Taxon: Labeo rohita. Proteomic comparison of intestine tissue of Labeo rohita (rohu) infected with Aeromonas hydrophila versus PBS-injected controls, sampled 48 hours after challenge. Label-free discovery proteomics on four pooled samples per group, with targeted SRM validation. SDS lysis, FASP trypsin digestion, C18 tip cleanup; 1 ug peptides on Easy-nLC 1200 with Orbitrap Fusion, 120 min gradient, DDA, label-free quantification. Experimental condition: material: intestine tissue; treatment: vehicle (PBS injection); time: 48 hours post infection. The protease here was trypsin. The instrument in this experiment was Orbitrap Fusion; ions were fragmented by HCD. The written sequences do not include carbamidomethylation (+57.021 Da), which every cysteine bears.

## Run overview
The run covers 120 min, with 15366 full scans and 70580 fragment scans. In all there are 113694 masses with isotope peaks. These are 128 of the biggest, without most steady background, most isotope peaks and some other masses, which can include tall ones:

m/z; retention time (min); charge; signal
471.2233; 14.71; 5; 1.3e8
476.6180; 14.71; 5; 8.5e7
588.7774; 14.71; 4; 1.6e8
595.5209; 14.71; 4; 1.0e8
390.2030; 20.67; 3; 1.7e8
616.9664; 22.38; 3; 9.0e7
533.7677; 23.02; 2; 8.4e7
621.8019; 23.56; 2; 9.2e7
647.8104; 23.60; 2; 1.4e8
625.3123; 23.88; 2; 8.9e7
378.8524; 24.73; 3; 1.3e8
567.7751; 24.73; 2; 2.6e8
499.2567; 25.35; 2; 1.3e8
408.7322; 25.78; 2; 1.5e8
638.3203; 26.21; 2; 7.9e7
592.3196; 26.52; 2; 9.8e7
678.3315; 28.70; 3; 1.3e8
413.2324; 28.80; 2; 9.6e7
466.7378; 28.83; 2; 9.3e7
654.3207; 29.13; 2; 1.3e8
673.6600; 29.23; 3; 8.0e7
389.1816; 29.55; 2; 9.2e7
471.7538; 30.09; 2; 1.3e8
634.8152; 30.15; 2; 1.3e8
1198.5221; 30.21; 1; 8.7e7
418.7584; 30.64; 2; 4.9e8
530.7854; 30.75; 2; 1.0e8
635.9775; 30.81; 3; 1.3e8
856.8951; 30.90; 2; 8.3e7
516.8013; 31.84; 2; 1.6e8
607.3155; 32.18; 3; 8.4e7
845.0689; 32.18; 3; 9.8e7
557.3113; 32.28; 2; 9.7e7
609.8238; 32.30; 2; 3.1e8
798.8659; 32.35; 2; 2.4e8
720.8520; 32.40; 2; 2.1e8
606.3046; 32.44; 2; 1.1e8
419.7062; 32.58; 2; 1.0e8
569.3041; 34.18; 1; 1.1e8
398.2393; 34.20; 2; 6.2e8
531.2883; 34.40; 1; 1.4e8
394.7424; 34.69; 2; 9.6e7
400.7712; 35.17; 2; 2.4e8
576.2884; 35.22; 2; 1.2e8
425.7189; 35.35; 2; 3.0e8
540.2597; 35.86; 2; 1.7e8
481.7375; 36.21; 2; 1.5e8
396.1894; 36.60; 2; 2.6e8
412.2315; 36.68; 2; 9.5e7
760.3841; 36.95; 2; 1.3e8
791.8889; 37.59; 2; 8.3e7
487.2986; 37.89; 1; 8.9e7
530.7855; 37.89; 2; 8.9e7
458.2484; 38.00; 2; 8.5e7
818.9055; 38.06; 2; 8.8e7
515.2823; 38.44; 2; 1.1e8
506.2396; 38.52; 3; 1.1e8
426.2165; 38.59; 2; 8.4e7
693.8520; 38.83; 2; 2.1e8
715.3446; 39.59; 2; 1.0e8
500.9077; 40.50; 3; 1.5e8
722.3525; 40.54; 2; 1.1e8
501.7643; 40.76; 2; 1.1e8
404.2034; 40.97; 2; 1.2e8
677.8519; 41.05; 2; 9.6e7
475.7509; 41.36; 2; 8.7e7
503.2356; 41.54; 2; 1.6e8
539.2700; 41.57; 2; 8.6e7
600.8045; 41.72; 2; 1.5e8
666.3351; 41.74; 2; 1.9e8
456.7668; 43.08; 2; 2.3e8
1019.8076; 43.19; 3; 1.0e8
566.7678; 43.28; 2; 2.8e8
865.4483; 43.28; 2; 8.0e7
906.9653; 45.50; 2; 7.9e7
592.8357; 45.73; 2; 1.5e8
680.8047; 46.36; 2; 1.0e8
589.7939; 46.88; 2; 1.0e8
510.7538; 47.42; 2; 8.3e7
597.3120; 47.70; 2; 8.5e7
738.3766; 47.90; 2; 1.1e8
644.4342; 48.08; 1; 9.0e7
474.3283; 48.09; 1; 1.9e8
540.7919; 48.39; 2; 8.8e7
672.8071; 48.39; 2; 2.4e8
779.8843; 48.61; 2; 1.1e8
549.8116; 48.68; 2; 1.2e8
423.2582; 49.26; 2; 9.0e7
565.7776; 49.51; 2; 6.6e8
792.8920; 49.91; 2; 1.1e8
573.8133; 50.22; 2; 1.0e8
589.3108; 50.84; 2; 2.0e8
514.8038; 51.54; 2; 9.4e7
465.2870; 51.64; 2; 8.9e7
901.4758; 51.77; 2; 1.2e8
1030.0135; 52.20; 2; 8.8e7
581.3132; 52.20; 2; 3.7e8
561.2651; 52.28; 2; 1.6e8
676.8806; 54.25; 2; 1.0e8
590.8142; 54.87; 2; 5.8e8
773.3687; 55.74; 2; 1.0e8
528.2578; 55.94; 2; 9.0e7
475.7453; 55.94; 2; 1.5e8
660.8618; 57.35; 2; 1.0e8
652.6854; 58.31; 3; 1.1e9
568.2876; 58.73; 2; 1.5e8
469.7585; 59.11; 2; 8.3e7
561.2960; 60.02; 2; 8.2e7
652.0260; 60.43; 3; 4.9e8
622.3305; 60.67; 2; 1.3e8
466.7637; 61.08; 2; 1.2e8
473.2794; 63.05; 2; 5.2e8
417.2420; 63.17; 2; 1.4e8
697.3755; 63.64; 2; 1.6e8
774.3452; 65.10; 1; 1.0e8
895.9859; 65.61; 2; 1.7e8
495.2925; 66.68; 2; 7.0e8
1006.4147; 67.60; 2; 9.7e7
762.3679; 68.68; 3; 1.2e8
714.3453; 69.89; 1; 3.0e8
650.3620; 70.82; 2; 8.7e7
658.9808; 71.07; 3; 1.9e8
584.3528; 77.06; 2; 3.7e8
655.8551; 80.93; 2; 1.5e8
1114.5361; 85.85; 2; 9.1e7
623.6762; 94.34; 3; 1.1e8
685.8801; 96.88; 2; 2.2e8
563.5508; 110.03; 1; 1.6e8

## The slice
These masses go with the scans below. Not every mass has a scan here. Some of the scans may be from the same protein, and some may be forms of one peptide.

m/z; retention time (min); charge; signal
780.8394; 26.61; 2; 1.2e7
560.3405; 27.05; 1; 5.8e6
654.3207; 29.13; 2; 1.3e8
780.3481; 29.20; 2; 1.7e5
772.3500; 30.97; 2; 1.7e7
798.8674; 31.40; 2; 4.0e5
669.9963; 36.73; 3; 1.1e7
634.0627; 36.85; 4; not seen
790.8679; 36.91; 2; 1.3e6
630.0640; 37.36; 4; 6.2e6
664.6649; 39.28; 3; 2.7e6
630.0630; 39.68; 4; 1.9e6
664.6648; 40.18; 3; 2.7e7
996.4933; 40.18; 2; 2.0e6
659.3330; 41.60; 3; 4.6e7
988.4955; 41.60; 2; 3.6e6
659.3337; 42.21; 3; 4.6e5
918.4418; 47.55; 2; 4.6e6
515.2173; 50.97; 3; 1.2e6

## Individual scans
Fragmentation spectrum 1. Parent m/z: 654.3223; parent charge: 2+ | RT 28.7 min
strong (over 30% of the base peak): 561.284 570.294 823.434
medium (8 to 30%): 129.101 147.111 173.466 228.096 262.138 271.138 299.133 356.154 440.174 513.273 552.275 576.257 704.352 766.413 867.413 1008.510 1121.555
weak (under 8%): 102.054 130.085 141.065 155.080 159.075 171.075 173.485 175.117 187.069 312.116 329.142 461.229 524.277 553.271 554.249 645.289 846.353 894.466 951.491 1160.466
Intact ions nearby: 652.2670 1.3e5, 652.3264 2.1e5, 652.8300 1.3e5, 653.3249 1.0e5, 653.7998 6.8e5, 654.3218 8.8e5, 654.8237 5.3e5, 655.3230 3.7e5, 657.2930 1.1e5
Ion assignments: 561.28 (y13^2+) | 823.43 (y9) | 570.29 (y6) | 766.41 (y8) | 513.27 (y5) | 299.13 (internal-P[Oxidation]GGA) | 1121.56 (y13) | 356.15 (internal-P[Oxidation]GGAG) | 228.10 (internal-P[Oxidation]GG) | 1008.51 (y12) | 171.08 (internal-P[Oxidation]G) | 951.49 (y11) | 159.08 (a2) | 894.47 (y10) | 187.07 (b2) | 175.12 (y1) | 553.27 (y6-NH3) | 155.08 (internal-GP) | 102.05 (imm(E))
Possible peptides:
#1 GEP[Oxidation]GGAGPVGPP[Oxidation]GAR, moderate, 70%
Source protein: Collagen alpha-1(I) chain (H4Q32_017025, A0ABQ8M7K3), if the peptide is right

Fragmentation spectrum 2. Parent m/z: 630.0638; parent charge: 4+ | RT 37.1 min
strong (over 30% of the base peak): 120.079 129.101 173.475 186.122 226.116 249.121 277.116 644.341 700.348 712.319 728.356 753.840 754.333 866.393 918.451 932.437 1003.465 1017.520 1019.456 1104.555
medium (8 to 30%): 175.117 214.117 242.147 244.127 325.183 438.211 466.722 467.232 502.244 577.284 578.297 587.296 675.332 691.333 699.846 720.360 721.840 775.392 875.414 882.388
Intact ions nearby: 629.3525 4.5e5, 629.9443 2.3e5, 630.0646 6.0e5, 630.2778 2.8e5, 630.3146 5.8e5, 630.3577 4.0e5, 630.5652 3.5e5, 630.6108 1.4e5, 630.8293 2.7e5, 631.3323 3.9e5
Ion assignments: 866.39 (b10) | 712.32 (b8) | 226.12 (internal-AGP) | 728.36 (y15^2+) | 932.44 (y9) | 700.35 (y14^2+ isotope) | 1003.47 (y10) | 699.85 (y14^2+) | 691.33 (y14-NH3^2+) | 587.30 (y12^2+) | 438.21 (y8^2+) | 675.33 (y6) | 875.41 (y8) | 466.72 (y9^2+) | 242.15 (internal-GLA) | 175.12 (y1) | 502.24 (y10^2+)
Possible peptides:
#1 GDAGPKGEPGPVGPQGLAGP[Oxidation]SGEEGKR, very low, 35%
Source protein: Collagen alpha-1(I) chain (H4Q32_017025, A0ABQ8M7K3), if the peptide is right

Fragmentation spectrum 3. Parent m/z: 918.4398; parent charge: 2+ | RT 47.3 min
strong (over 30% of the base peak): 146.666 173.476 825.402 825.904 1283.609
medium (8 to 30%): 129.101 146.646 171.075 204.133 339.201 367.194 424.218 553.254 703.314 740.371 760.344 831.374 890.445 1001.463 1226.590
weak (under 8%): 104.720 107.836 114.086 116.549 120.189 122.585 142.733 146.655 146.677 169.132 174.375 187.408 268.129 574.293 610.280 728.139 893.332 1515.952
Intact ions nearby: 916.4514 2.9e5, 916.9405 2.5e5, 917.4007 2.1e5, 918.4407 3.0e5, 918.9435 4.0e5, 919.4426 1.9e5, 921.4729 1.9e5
Ion assignments: 825.90 (y18^2+ isotope) | 825.40 (y18^2+) | 1283.61 (y14) | 740.37 (y16^2+) | 760.34 (y8) | 831.37 (y9) | 1226.59 (y13) | 339.20 (internal-LAGP) | 367.19 (internal-P[Oxidation]GPV) | 424.22 (internal-P[Oxidation]GPVG) | 553.25 (b6) | 703.31 (y7) | 171.08 (internal-P[Oxidation]G) | 1001.46 (y11) | 204.13 (y2) | 129.10 (y1-H2O) | 610.28 (b7) | 268.13 (internal-P[Oxidation]GP)
Possible peptides:
#1 GEP[Oxidation]GPVGPQGLAGPSGEEGK, low, 40%
Source protein: Collagen alpha-1(I) chain (H4Q32_017025, A0ABQ8M7K3), if the peptide is right

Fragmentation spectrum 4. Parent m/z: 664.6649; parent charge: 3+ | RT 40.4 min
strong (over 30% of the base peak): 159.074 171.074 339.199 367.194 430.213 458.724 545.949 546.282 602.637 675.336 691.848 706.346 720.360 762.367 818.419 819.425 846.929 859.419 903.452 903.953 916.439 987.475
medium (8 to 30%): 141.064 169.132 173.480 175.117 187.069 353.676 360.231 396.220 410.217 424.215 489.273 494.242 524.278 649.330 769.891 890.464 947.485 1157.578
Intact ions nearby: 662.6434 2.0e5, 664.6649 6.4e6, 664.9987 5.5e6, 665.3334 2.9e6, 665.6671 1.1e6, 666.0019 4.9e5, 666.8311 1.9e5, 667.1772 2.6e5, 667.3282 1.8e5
Ion assignments: 916.44 (y9) | 602.64 (y19^3+) | 903.95 (y19^2+ isotope) | 720.36 (y15^2+) | 458.72 (y9^2+) | 430.21 (y8^2+) | 987.48 (y10) | 903.45 (y19^2+) | 859.42 (y8) | 367.19 (internal-P[Oxidation]GPV) | 159.07 (a2) | 691.85 (y14^2+) | 818.42 (y17^2+) | 339.20 (internal-LAGP) | 762.37 (y7) | 675.34 (y6) | 846.93 (y18^2+) | 171.07 (internal-P[Oxidation]G) | 494.24 (y10^2+) | 187.07 (b2) | 424.22 (internal-P[Oxidation]GPVG) | 396.22 (internal-PQGL) | 1157.58 (y12) | 175.12 (y1) | 489.27 (y4) | 360.23 (y3) | 524.28 (internal-PQGLAG) | 769.89 (y16^2+)
Possible peptides:
#1 GEP[Oxidation]GPVGPQGLAGPSGEEGKR, high, 90%
Source protein: Collagen alpha-1(I) chain (H4Q32_017025, A0ABQ8M7K3)

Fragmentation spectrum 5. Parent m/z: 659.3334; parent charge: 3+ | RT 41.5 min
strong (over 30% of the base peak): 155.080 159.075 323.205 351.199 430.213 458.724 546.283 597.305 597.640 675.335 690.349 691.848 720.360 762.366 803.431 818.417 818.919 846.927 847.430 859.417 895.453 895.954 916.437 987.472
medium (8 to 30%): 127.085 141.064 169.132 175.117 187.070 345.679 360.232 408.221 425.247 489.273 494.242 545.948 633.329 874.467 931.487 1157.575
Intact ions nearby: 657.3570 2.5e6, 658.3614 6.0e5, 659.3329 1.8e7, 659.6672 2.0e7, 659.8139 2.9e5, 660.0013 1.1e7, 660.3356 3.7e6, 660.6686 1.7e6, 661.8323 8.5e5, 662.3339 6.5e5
Against scan 4, this peptide measures about 15.99 Da lighter. Recurring here: scan 4's y9^2+, y10, y10^2+, y12, y14^2+, y15^2+, y17^2+ and y18^2+. Shifted by that mass, divided by the ion's charge: that scan's y19^2+ to 895.45, y19^3+ to 597.31.
Ion assignments: 916.44 (y9) | 597.64 (y19^3+ isotope) | 430.21 (y8^2+) | 458.72 (y9^2+) | 987.47 (y10) | 859.42 (y8) | 597.31 (y19^3+) | 720.36 (y15^2+) | 895.95 (y19^2+ isotope) | 895.45 (y19^2+) | 351.20 (internal-PGPV) | 847.43 (y18^2+ isotope) | 762.37 (y7) | 846.93 (y18^2+) | 818.92 (y17^2+ isotope) | 675.34 (y6) | 159.08 (a2) | 818.42 (y17^2+) | 691.85 (y14^2+) | 155.08 (internal-PG) | 187.07 (b2) | 408.22 (internal-PGPVG) | 494.24 (y10^2+) | 1157.58 (y12) | 175.12 (y1) | 489.27 (y4) | 127.09 (internal-PG-CO) | 360.23 (y3)
Possible peptides:
#1 GEPGPVGPQGLAGPSGEEGKR, very high, 99%
Source protein: Collagen alpha-1(I) chain (H4Q32_017025, A0ABQ8M7K3)

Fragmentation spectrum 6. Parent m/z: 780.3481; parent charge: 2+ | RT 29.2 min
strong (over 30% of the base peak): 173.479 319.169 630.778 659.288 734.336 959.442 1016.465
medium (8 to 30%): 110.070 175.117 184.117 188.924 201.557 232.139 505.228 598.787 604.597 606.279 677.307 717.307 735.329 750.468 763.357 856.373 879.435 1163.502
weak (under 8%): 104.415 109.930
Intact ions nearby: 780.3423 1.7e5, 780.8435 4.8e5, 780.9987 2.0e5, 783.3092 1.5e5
Ion assignments: 1016.47 (y11) | 959.44 (y10) | 630.78 (y13^2+) | 734.34 (y8) | 319.17 (y3) | 659.29 (y14^2+) | 606.28 (y6) | 505.23 (y5) | 175.12 (y1) | 1163.50 (y12) | 717.31 (y8-NH3) | 232.14 (y2)
Possible peptides:
#1 GANGPM[Oxidation]GPQGATGESGR, very high, 99%
Source protein: Collagen alpha-1(I) chain (H4Q32_017025, A0ABQ8M7K3)

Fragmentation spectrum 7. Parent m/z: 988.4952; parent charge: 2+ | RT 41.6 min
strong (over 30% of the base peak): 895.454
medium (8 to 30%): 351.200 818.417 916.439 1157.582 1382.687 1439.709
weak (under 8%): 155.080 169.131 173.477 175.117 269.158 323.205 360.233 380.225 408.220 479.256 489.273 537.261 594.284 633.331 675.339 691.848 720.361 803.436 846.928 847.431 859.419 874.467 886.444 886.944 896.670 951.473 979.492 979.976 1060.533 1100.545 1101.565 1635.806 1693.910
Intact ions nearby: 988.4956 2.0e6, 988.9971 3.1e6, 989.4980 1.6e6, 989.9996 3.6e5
Same neutral mass as scan 5, in a different charge state and at about the same time. Recurring here: that scan's y8, y9, y12, y14^2+, y15^2+, y17^2+, y18^2+ and y19^2+.
Ion assignments: 895.45 (y19^2+) | 1439.71 (y15) | 916.44 (y9) | 818.42 (y17^2+) | 1382.69 (y14) | 351.20 (internal-PGPV) | 1157.58 (y12) | 859.42 (y8) | 175.12 (y1) | 537.26 (b6) | 720.36 (y15^2+) | 847.43 (y18^2+ isotope) | 979.98 (parent-NH3^2+) | 594.28 (b7) | 886.94 (y19-NH3^2+) | 408.22 (internal-PGPVG) | 846.93 (y18^2+) | 360.23 (y3) | 1060.53 (b12) | 155.08 (internal-PG) | 675.34 (y6) | 691.85 (y14^2+) | 489.27 (y4) | 886.44 (y19-H2O^2+) | 479.26 (internal-PVGPQ)
Possible peptides:
#1 GEPGPVGPQGLAGPSGEEGKR, very high, 99%
Source protein: Collagen alpha-1(I) chain (H4Q32_017025, A0ABQ8M7K3)

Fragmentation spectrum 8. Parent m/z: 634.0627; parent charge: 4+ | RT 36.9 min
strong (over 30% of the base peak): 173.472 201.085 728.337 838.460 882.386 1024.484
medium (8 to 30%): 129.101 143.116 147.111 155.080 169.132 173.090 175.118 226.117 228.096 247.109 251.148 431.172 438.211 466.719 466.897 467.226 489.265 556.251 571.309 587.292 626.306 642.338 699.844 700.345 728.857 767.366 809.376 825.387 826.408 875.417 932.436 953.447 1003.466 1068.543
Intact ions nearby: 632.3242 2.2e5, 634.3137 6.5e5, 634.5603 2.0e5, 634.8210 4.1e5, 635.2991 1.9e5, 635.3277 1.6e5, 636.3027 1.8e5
Ion assignments: 882.39 (b10) | 700.35 (y14^2+ isotope) | 932.44 (y9) | 699.84 (y14^2+) | 1003.47 (y10) | 175.12 (y1) | 587.29 (y12^2+) | 875.42 (y8) | 466.90 (y14^3+) | 466.72 (y9^2+) | 1068.54 (y22^2+) | 489.27 (y4) | 826.41 (y17^2+) | 226.12 (internal-AGP) | 438.21 (y8^2+)
Possible peptides:
#1 GDAGPKGEP[Oxidation]GPVGPQGLAGP[Oxidation]SGEEGKR, very low, 35%
Source protein: Collagen alpha-1(I) chain (H4Q32_017025, A0ABQ8M7K3), if the peptide is right

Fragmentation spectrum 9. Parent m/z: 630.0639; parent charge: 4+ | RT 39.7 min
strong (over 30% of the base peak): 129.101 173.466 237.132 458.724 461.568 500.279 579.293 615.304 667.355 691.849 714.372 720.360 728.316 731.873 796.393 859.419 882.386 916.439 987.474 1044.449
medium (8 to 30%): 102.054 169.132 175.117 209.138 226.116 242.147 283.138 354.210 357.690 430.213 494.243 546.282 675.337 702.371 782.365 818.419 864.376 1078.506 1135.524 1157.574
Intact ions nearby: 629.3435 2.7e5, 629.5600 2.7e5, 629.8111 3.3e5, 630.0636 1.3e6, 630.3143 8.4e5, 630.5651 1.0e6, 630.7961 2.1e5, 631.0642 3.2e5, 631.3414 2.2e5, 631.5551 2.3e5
Ion assignments: 882.39 (b10) | 720.36 (y15^2+) | 916.44 (y9) | 691.85 (y14^2+) | 728.32 (b8) | 579.29 (y12^2+) | 461.57 (y14^3+) | 987.47 (y10) | 458.72 (y9^2+) | 859.42 (y8) | 430.21 (y8^2+) | 494.24 (y10^2+) | 102.05 (imm(E)) | 818.42 (y17^2+) | 1157.57 (y12) | 175.12 (y1) | 864.38 (b10-H2O) | 226.12 (internal-PQ) | 675.34 (y6) | 283.14 (internal-GPQ) | 242.15 (internal-P[Oxidation]K) | 1135.52 (b13) | 1078.51 (b12)
Possible peptides:
#1 GDAGP[Oxidation]KGEPGPVGPQGLAGPSGEEGKR, very low, 30%
#2 GDAGPKGEP[Oxidation]GPVGPQGLAGPSGEEGKR, very low, 10%
The site of the modification is ambiguous.
Source protein: Collagen alpha-1(I) chain (H4Q32_017025, A0ABQ8M7K3), if the peptide is right

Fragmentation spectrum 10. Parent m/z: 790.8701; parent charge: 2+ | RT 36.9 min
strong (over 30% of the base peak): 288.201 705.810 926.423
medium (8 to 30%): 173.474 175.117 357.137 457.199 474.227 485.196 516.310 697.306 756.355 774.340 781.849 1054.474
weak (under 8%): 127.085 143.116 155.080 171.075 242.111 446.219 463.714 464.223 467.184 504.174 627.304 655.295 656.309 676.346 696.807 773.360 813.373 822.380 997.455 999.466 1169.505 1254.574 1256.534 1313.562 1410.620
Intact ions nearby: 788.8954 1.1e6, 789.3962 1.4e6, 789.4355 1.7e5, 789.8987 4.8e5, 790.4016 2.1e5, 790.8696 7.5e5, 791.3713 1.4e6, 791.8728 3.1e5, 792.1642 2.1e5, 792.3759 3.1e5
Ion assignments: 926.42 (y10) | 705.81 (y16^2+) | 357.14 (internal-PGSD) | 485.20 (internal-PGSDGA) | 1054.47 (y12) | 781.85 (parent-H2O^2+) | 474.23 (y4) | 697.31 (y16-NH3^2+) | 457.20 (y4-NH3) | 756.36 (y8) | 175.12 (y1) | 463.71 (y10^2+) | 155.08 (internal-PG) | 696.81 (y16-H2O^2+) | 627.30 (a8) | 242.11 (internal-PGS) | 655.30 (b8) | 143.12 (a2) | 1169.51 (y13) | 1313.56 (y15) | 997.46 (y11) | 1410.62 (y16) | 813.37 (y9) | 1256.53 (y14) | 127.09 (internal-PG-CO) | 171.08 (internal-P[Oxidation]G)
Possible peptides:
#1 GLPGSDGAP[Oxidation]GPGGAP[Oxidation]GER, moderate, 75%
Source protein: Collagen alpha-1(I) chain (H4Q32_017025, A0ABQ8M7K3), if the peptide is right

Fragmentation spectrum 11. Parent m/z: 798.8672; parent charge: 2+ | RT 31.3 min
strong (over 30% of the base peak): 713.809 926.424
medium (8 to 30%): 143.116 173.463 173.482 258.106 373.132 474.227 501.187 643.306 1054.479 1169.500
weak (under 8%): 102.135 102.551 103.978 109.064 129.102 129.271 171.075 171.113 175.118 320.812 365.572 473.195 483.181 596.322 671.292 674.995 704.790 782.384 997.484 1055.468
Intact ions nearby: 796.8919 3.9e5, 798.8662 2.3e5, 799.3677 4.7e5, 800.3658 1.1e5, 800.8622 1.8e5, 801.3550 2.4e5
Ion assignments: 926.42 (y10) | 713.81 (y16^2+) | 373.13 (internal-P[Oxidation]GSD) | 1054.48 (y12) | 501.19 (internal-P[Oxidation]GSDGA) | 1169.50 (y13) | 258.11 (internal-P[Oxidation]GS) | 474.23 (y4) | 143.12 (a2) | 171.08 (internal-P[Oxidation]G) | 704.79 (y16-H2O^2+) | 671.29 (b8) | 175.12 (y1) | 171.11 (b2)
Possible peptides:
#1 GLP[Oxidation]GSDGAPGP[Oxidation]GGAP[Oxidation]GER, very low, 20%
#2 GLP[Oxidation]GSDGAP[Oxidation]GPGGAP[Oxidation]GER, very low, 15%
The site of the modification is ambiguous.
Source protein: Collagen alpha-1(I) chain (H4Q32_017025, A0ABQ8M7K3), if the peptide is right

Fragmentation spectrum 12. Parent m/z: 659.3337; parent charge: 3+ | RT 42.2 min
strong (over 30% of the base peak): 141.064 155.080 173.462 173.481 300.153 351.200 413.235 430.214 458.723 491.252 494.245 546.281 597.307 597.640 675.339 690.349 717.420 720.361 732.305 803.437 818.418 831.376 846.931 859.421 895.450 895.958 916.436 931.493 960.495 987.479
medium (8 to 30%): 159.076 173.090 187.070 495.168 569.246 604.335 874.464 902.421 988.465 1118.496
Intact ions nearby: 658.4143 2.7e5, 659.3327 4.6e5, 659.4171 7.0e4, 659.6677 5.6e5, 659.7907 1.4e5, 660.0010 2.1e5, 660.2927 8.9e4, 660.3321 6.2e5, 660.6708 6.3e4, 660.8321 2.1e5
Same precursor as scan 5. Shared peaks include that scan's y9^2+, y10, y10^2+, y15^2+, y17^2+, y18^2+, y19^2+ and y19^3+.
Ion assignments: 916.44 (y9) | 597.64 (y19^3+ isotope) | 895.96 (y19^2+ isotope) | 859.42 (y8) | 458.72 (y9^2+) | 987.48 (y10) | 597.31 (y19^3+) | 846.93 (y18^2+) | 430.21 (y8^2+) | 720.36 (y15^2+) | 818.42 (y17^2+) | 675.34 (y6) | 895.45 (y19^2+) | 494.25 (y10^2+) | 351.20 (internal-PGPV) | 187.07 (b2) | 159.08 (a2)
Possible peptides:
#1 GEPGPVGPQGLAGPSGEEGKR, high, 90%
Source protein: Collagen alpha-1(I) chain (H4Q32_017025, A0ABQ8M7K3)

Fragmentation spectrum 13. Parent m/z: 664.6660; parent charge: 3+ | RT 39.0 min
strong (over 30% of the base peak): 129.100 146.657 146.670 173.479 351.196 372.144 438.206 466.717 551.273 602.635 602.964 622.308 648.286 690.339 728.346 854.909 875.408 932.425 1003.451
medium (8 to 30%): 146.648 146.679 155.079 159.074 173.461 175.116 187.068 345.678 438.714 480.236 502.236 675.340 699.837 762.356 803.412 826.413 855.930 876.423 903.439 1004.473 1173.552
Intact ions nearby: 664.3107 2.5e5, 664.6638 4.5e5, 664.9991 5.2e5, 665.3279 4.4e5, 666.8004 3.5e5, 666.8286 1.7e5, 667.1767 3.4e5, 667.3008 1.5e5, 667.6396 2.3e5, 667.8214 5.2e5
Ion assignments: 351.20 (internal-PGPV) | 602.96 (y19^3+ isotope) | 1003.45 (y10) | 932.43 (y9) | 466.72 (y9^2+) | 438.21 (y8^2+) | 602.64 (y19^3+) | 728.35 (y15^2+) | 854.91 (y18^2+) | 875.41 (y8) | 903.44 (y19^2+) | 502.24 (y10^2+) | 762.36 (y7) | 826.41 (y17^2+) | 159.07 (a2) | 175.12 (y1) | 699.84 (y14^2+) | 675.34 (y6) | 187.07 (b2) | 1173.55 (y12)
Possible peptides:
#1 GEPGPVGPQGLAGP[Oxidation]SGEEGKR, low, 40%
Source protein: Collagen alpha-1(I) chain (H4Q32_017025, A0ABQ8M7K3), if the peptide is right

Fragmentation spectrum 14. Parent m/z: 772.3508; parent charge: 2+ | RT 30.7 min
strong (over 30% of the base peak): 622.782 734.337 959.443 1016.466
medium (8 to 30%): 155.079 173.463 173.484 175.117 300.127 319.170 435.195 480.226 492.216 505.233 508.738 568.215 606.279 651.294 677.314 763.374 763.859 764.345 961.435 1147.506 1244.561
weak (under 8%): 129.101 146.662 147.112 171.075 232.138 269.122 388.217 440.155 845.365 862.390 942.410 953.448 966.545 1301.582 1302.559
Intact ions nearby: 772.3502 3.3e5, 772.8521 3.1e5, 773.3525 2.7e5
Compared with scan 6, the neutral mass is about 15.99 Da lighter. Shared peaks include scan 6's y1, y2, y3, y5, y6, y8, y10 and y11. Shifted by that mass, divided by the ion's charge: that scan's y12 to 1147.51, y13^2+ to 622.78, y14^2+ to 651.29.
Ion assignments: 1016.47 (y11) | 959.44 (y10) | 622.78 (y13^2+) | 734.34 (y8) | 606.28 (y6) | 651.29 (y14^2+) | 1244.56 (y13) | 319.17 (y3) | 175.12 (y1) | 1147.51 (y12) | 677.31 (y7) | 505.23 (y5) | 300.13 (b4) | 480.23 (y10^2+) | 155.08 (internal-GP) | 508.74 (y11^2+) | 568.22 (b7-NH3) | 1301.58 (y14) | 269.12 (internal-NGP) | 862.39 (y9) | 942.41 (y10-NH3) | 232.14 (y2) | 845.37 (y9-NH3)
Possible peptides:
#1 GANGPMGPQGATGESGR, very high, 99%
Source protein: Collagen alpha-1(I) chain (H4Q32_017025, A0ABQ8M7K3)

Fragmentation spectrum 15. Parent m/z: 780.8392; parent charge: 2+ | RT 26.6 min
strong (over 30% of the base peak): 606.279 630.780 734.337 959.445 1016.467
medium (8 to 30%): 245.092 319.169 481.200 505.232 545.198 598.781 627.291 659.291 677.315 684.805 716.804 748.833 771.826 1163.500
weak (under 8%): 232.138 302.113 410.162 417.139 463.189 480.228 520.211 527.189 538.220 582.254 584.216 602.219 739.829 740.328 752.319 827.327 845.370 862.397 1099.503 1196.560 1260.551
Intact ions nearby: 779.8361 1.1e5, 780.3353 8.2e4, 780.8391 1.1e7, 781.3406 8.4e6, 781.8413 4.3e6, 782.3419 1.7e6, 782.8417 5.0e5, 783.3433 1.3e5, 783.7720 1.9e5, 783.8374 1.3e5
Compared with scan 6, the neutral mass is about 0.98 Da heavier. The peaks in common include scan 6's y5, y6, y8, y10, y11, y12, y13^2+ and y14^2+.
Ion assignments: 1016.47 (y11) | 630.78 (y13^2+) | 959.45 (y10) | 734.34 (y8) | 606.28 (y6) | 598.78 (y13-CH4SO^2+) | 659.29 (y14^2+) | 319.17 (y3) | 505.23 (y5) | 748.83 (parent-CH4SO^2+) | 716.80 (y15^2+) | 677.32 (y7) | 627.29 (y14-CH4SO^2+) | 245.09 (internal-PM[Oxidation]) | 684.81 (y15-CH4SO^2+) | 771.83 (parent-H2O^2+) | 545.20 (b6) | 481.20 (b6-CH4SO) | 1163.50 (y12) | 232.14 (y2) | 1260.55 (y13) | 602.22 (b7) | 862.40 (y9) | 302.11 (internal-GPM[Oxidation]) | 827.33 (b9) | 417.14 (internal-N[Deamidated]GPM[Oxidation]) | 527.19 (b6-H2O) | 1099.50 (y12-CH4SO) | 538.22 (b7-CH4SO) | 845.37 (y9-NH3) | 480.23 (y10^2+) | 752.32 (y16^2+) | 582.25 (y12^2+) | 1196.56 (y13-CH4SO)
Possible peptides:
#1 GAN[Deamidated]GPM[Oxidation]GPQGATGESGR, very high, 98%
Source protein: Collagen alpha-1(I) chain (H4Q32_017025, A0ABQ8M7K3)

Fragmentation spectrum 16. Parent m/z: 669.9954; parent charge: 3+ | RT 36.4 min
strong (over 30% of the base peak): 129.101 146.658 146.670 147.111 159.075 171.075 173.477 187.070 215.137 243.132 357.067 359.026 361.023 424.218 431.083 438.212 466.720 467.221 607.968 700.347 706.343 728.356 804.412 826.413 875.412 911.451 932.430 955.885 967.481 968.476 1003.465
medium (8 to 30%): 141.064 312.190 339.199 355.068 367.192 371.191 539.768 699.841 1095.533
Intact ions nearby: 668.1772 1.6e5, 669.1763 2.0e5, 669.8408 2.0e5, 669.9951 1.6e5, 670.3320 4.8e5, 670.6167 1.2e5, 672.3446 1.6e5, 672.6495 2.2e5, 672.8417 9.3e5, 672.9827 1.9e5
Ion assignments: 932.43 (y9) | 875.41 (y8) | 438.21 (y8^2+) | 607.97 (y19^3+) | 728.36 (y15^2+) | 1003.47 (y10) | 467.22 (y9^2+ isotope) | 911.45 (y19^2+) | 700.35 (y14^2+ isotope) | 466.72 (y9^2+) | 187.07 (b2) | 826.41 (y17^2+) | 424.22 (internal-P[Oxidation]GPVG) | 159.08 (a2) | 699.84 (y14^2+) | 367.19 (internal-P[Oxidation]GPV)
Possible peptides:
#1 GEP[Oxidation]GPVGPQGLAGP[Oxidation]SGEEGKR, low, 40%
Source protein: Collagen alpha-1(I) chain (H4Q32_017025, A0ABQ8M7K3), if the peptide is right

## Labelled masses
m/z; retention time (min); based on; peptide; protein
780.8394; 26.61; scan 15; GAN[Deamidated]GPM[Oxidation]GPQGATGESGR; Collagen alpha-1(I) chain (A0ABQ8M7K3)
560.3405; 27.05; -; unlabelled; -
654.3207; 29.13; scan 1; GEP[Oxidation]GGAGPVGPP[Oxidation]GAR (uncertain); Collagen alpha-1(I) chain (A0ABQ8M7K3), if the peptide is right
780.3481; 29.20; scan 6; GANGPM[Oxidation]GPQGATGESGR; Collagen alpha-1(I) chain (A0ABQ8M7K3)
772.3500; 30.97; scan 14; GANGPMGPQGATGESGR; Collagen alpha-1(I) chain (A0ABQ8M7K3)
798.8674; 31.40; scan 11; GLP[Oxidation]GSDGAPGP[Oxidation]GGAP[Oxidation]GER (only a guess); Collagen alpha-1(I) chain (A0ABQ8M7K3), if the peptide is right
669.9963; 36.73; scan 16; GEP[Oxidation]GPVGPQGLAGP[Oxidation]SGEEGKR (only a guess); Collagen alpha-1(I) chain (A0ABQ8M7K3), if the peptide is right
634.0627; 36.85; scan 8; GDAGPKGEP[Oxidation]GPVGPQGLAGP[Oxidation]SGEEGKR (only a guess); Collagen alpha-1(I) chain (A0ABQ8M7K3), if the peptide is right
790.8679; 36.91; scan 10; GLPGSDGAP[Oxidation]GPGGAP[Oxidation]GER (uncertain); Collagen alpha-1(I) chain (A0ABQ8M7K3), if the peptide is right
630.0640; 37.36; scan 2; GDAGPKGEPGPVGPQGLAGP[Oxidation]SGEEGKR (only a guess); Collagen alpha-1(I) chain (A0ABQ8M7K3), if the peptide is right
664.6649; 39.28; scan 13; GEPGPVGPQGLAGP[Oxidation]SGEEGKR (only a guess); Collagen alpha-1(I) chain (A0ABQ8M7K3), if the peptide is right
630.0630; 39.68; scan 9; GDAGP[Oxidation]KGEPGPVGPQGLAGPSGEEGKR (only a guess); Collagen alpha-1(I) chain (A0ABQ8M7K3), if the peptide is right
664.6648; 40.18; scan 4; GEP[Oxidation]GPVGPQGLAGPSGEEGKR; Collagen alpha-1(I) chain (A0ABQ8M7K3)
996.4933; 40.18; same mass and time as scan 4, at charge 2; GEP[Oxidation]GPVGPQGLAGPSGEEGKR; Collagen alpha-1(I) chain (A0ABQ8M7K3)
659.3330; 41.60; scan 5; GEPGPVGPQGLAGPSGEEGKR; Collagen alpha-1(I) chain (A0ABQ8M7K3)
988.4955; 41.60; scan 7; GEPGPVGPQGLAGPSGEEGKR; Collagen alpha-1(I) chain (A0ABQ8M7K3)
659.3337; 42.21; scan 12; GEPGPVGPQGLAGPSGEEGKR; Collagen alpha-1(I) chain (A0ABQ8M7K3)
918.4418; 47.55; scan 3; GEP[Oxidation]GPVGPQGLAGPSGEEGK (only a guess); Collagen alpha-1(I) chain (A0ABQ8M7K3), if the peptide is right
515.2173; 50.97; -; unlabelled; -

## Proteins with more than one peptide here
- Scans 4, 5, 6, 7, 12, 14 and 15: 2 peptides of Collagen alpha-1(I) chain (H4Q32_017025, A0ABQ8M7K3). These scans cover residues 430-450 and 493-509 of its 1468 residues. Scans 1, 2, 3, 8, 9, 10, 11, 13 and 16 may belong here too.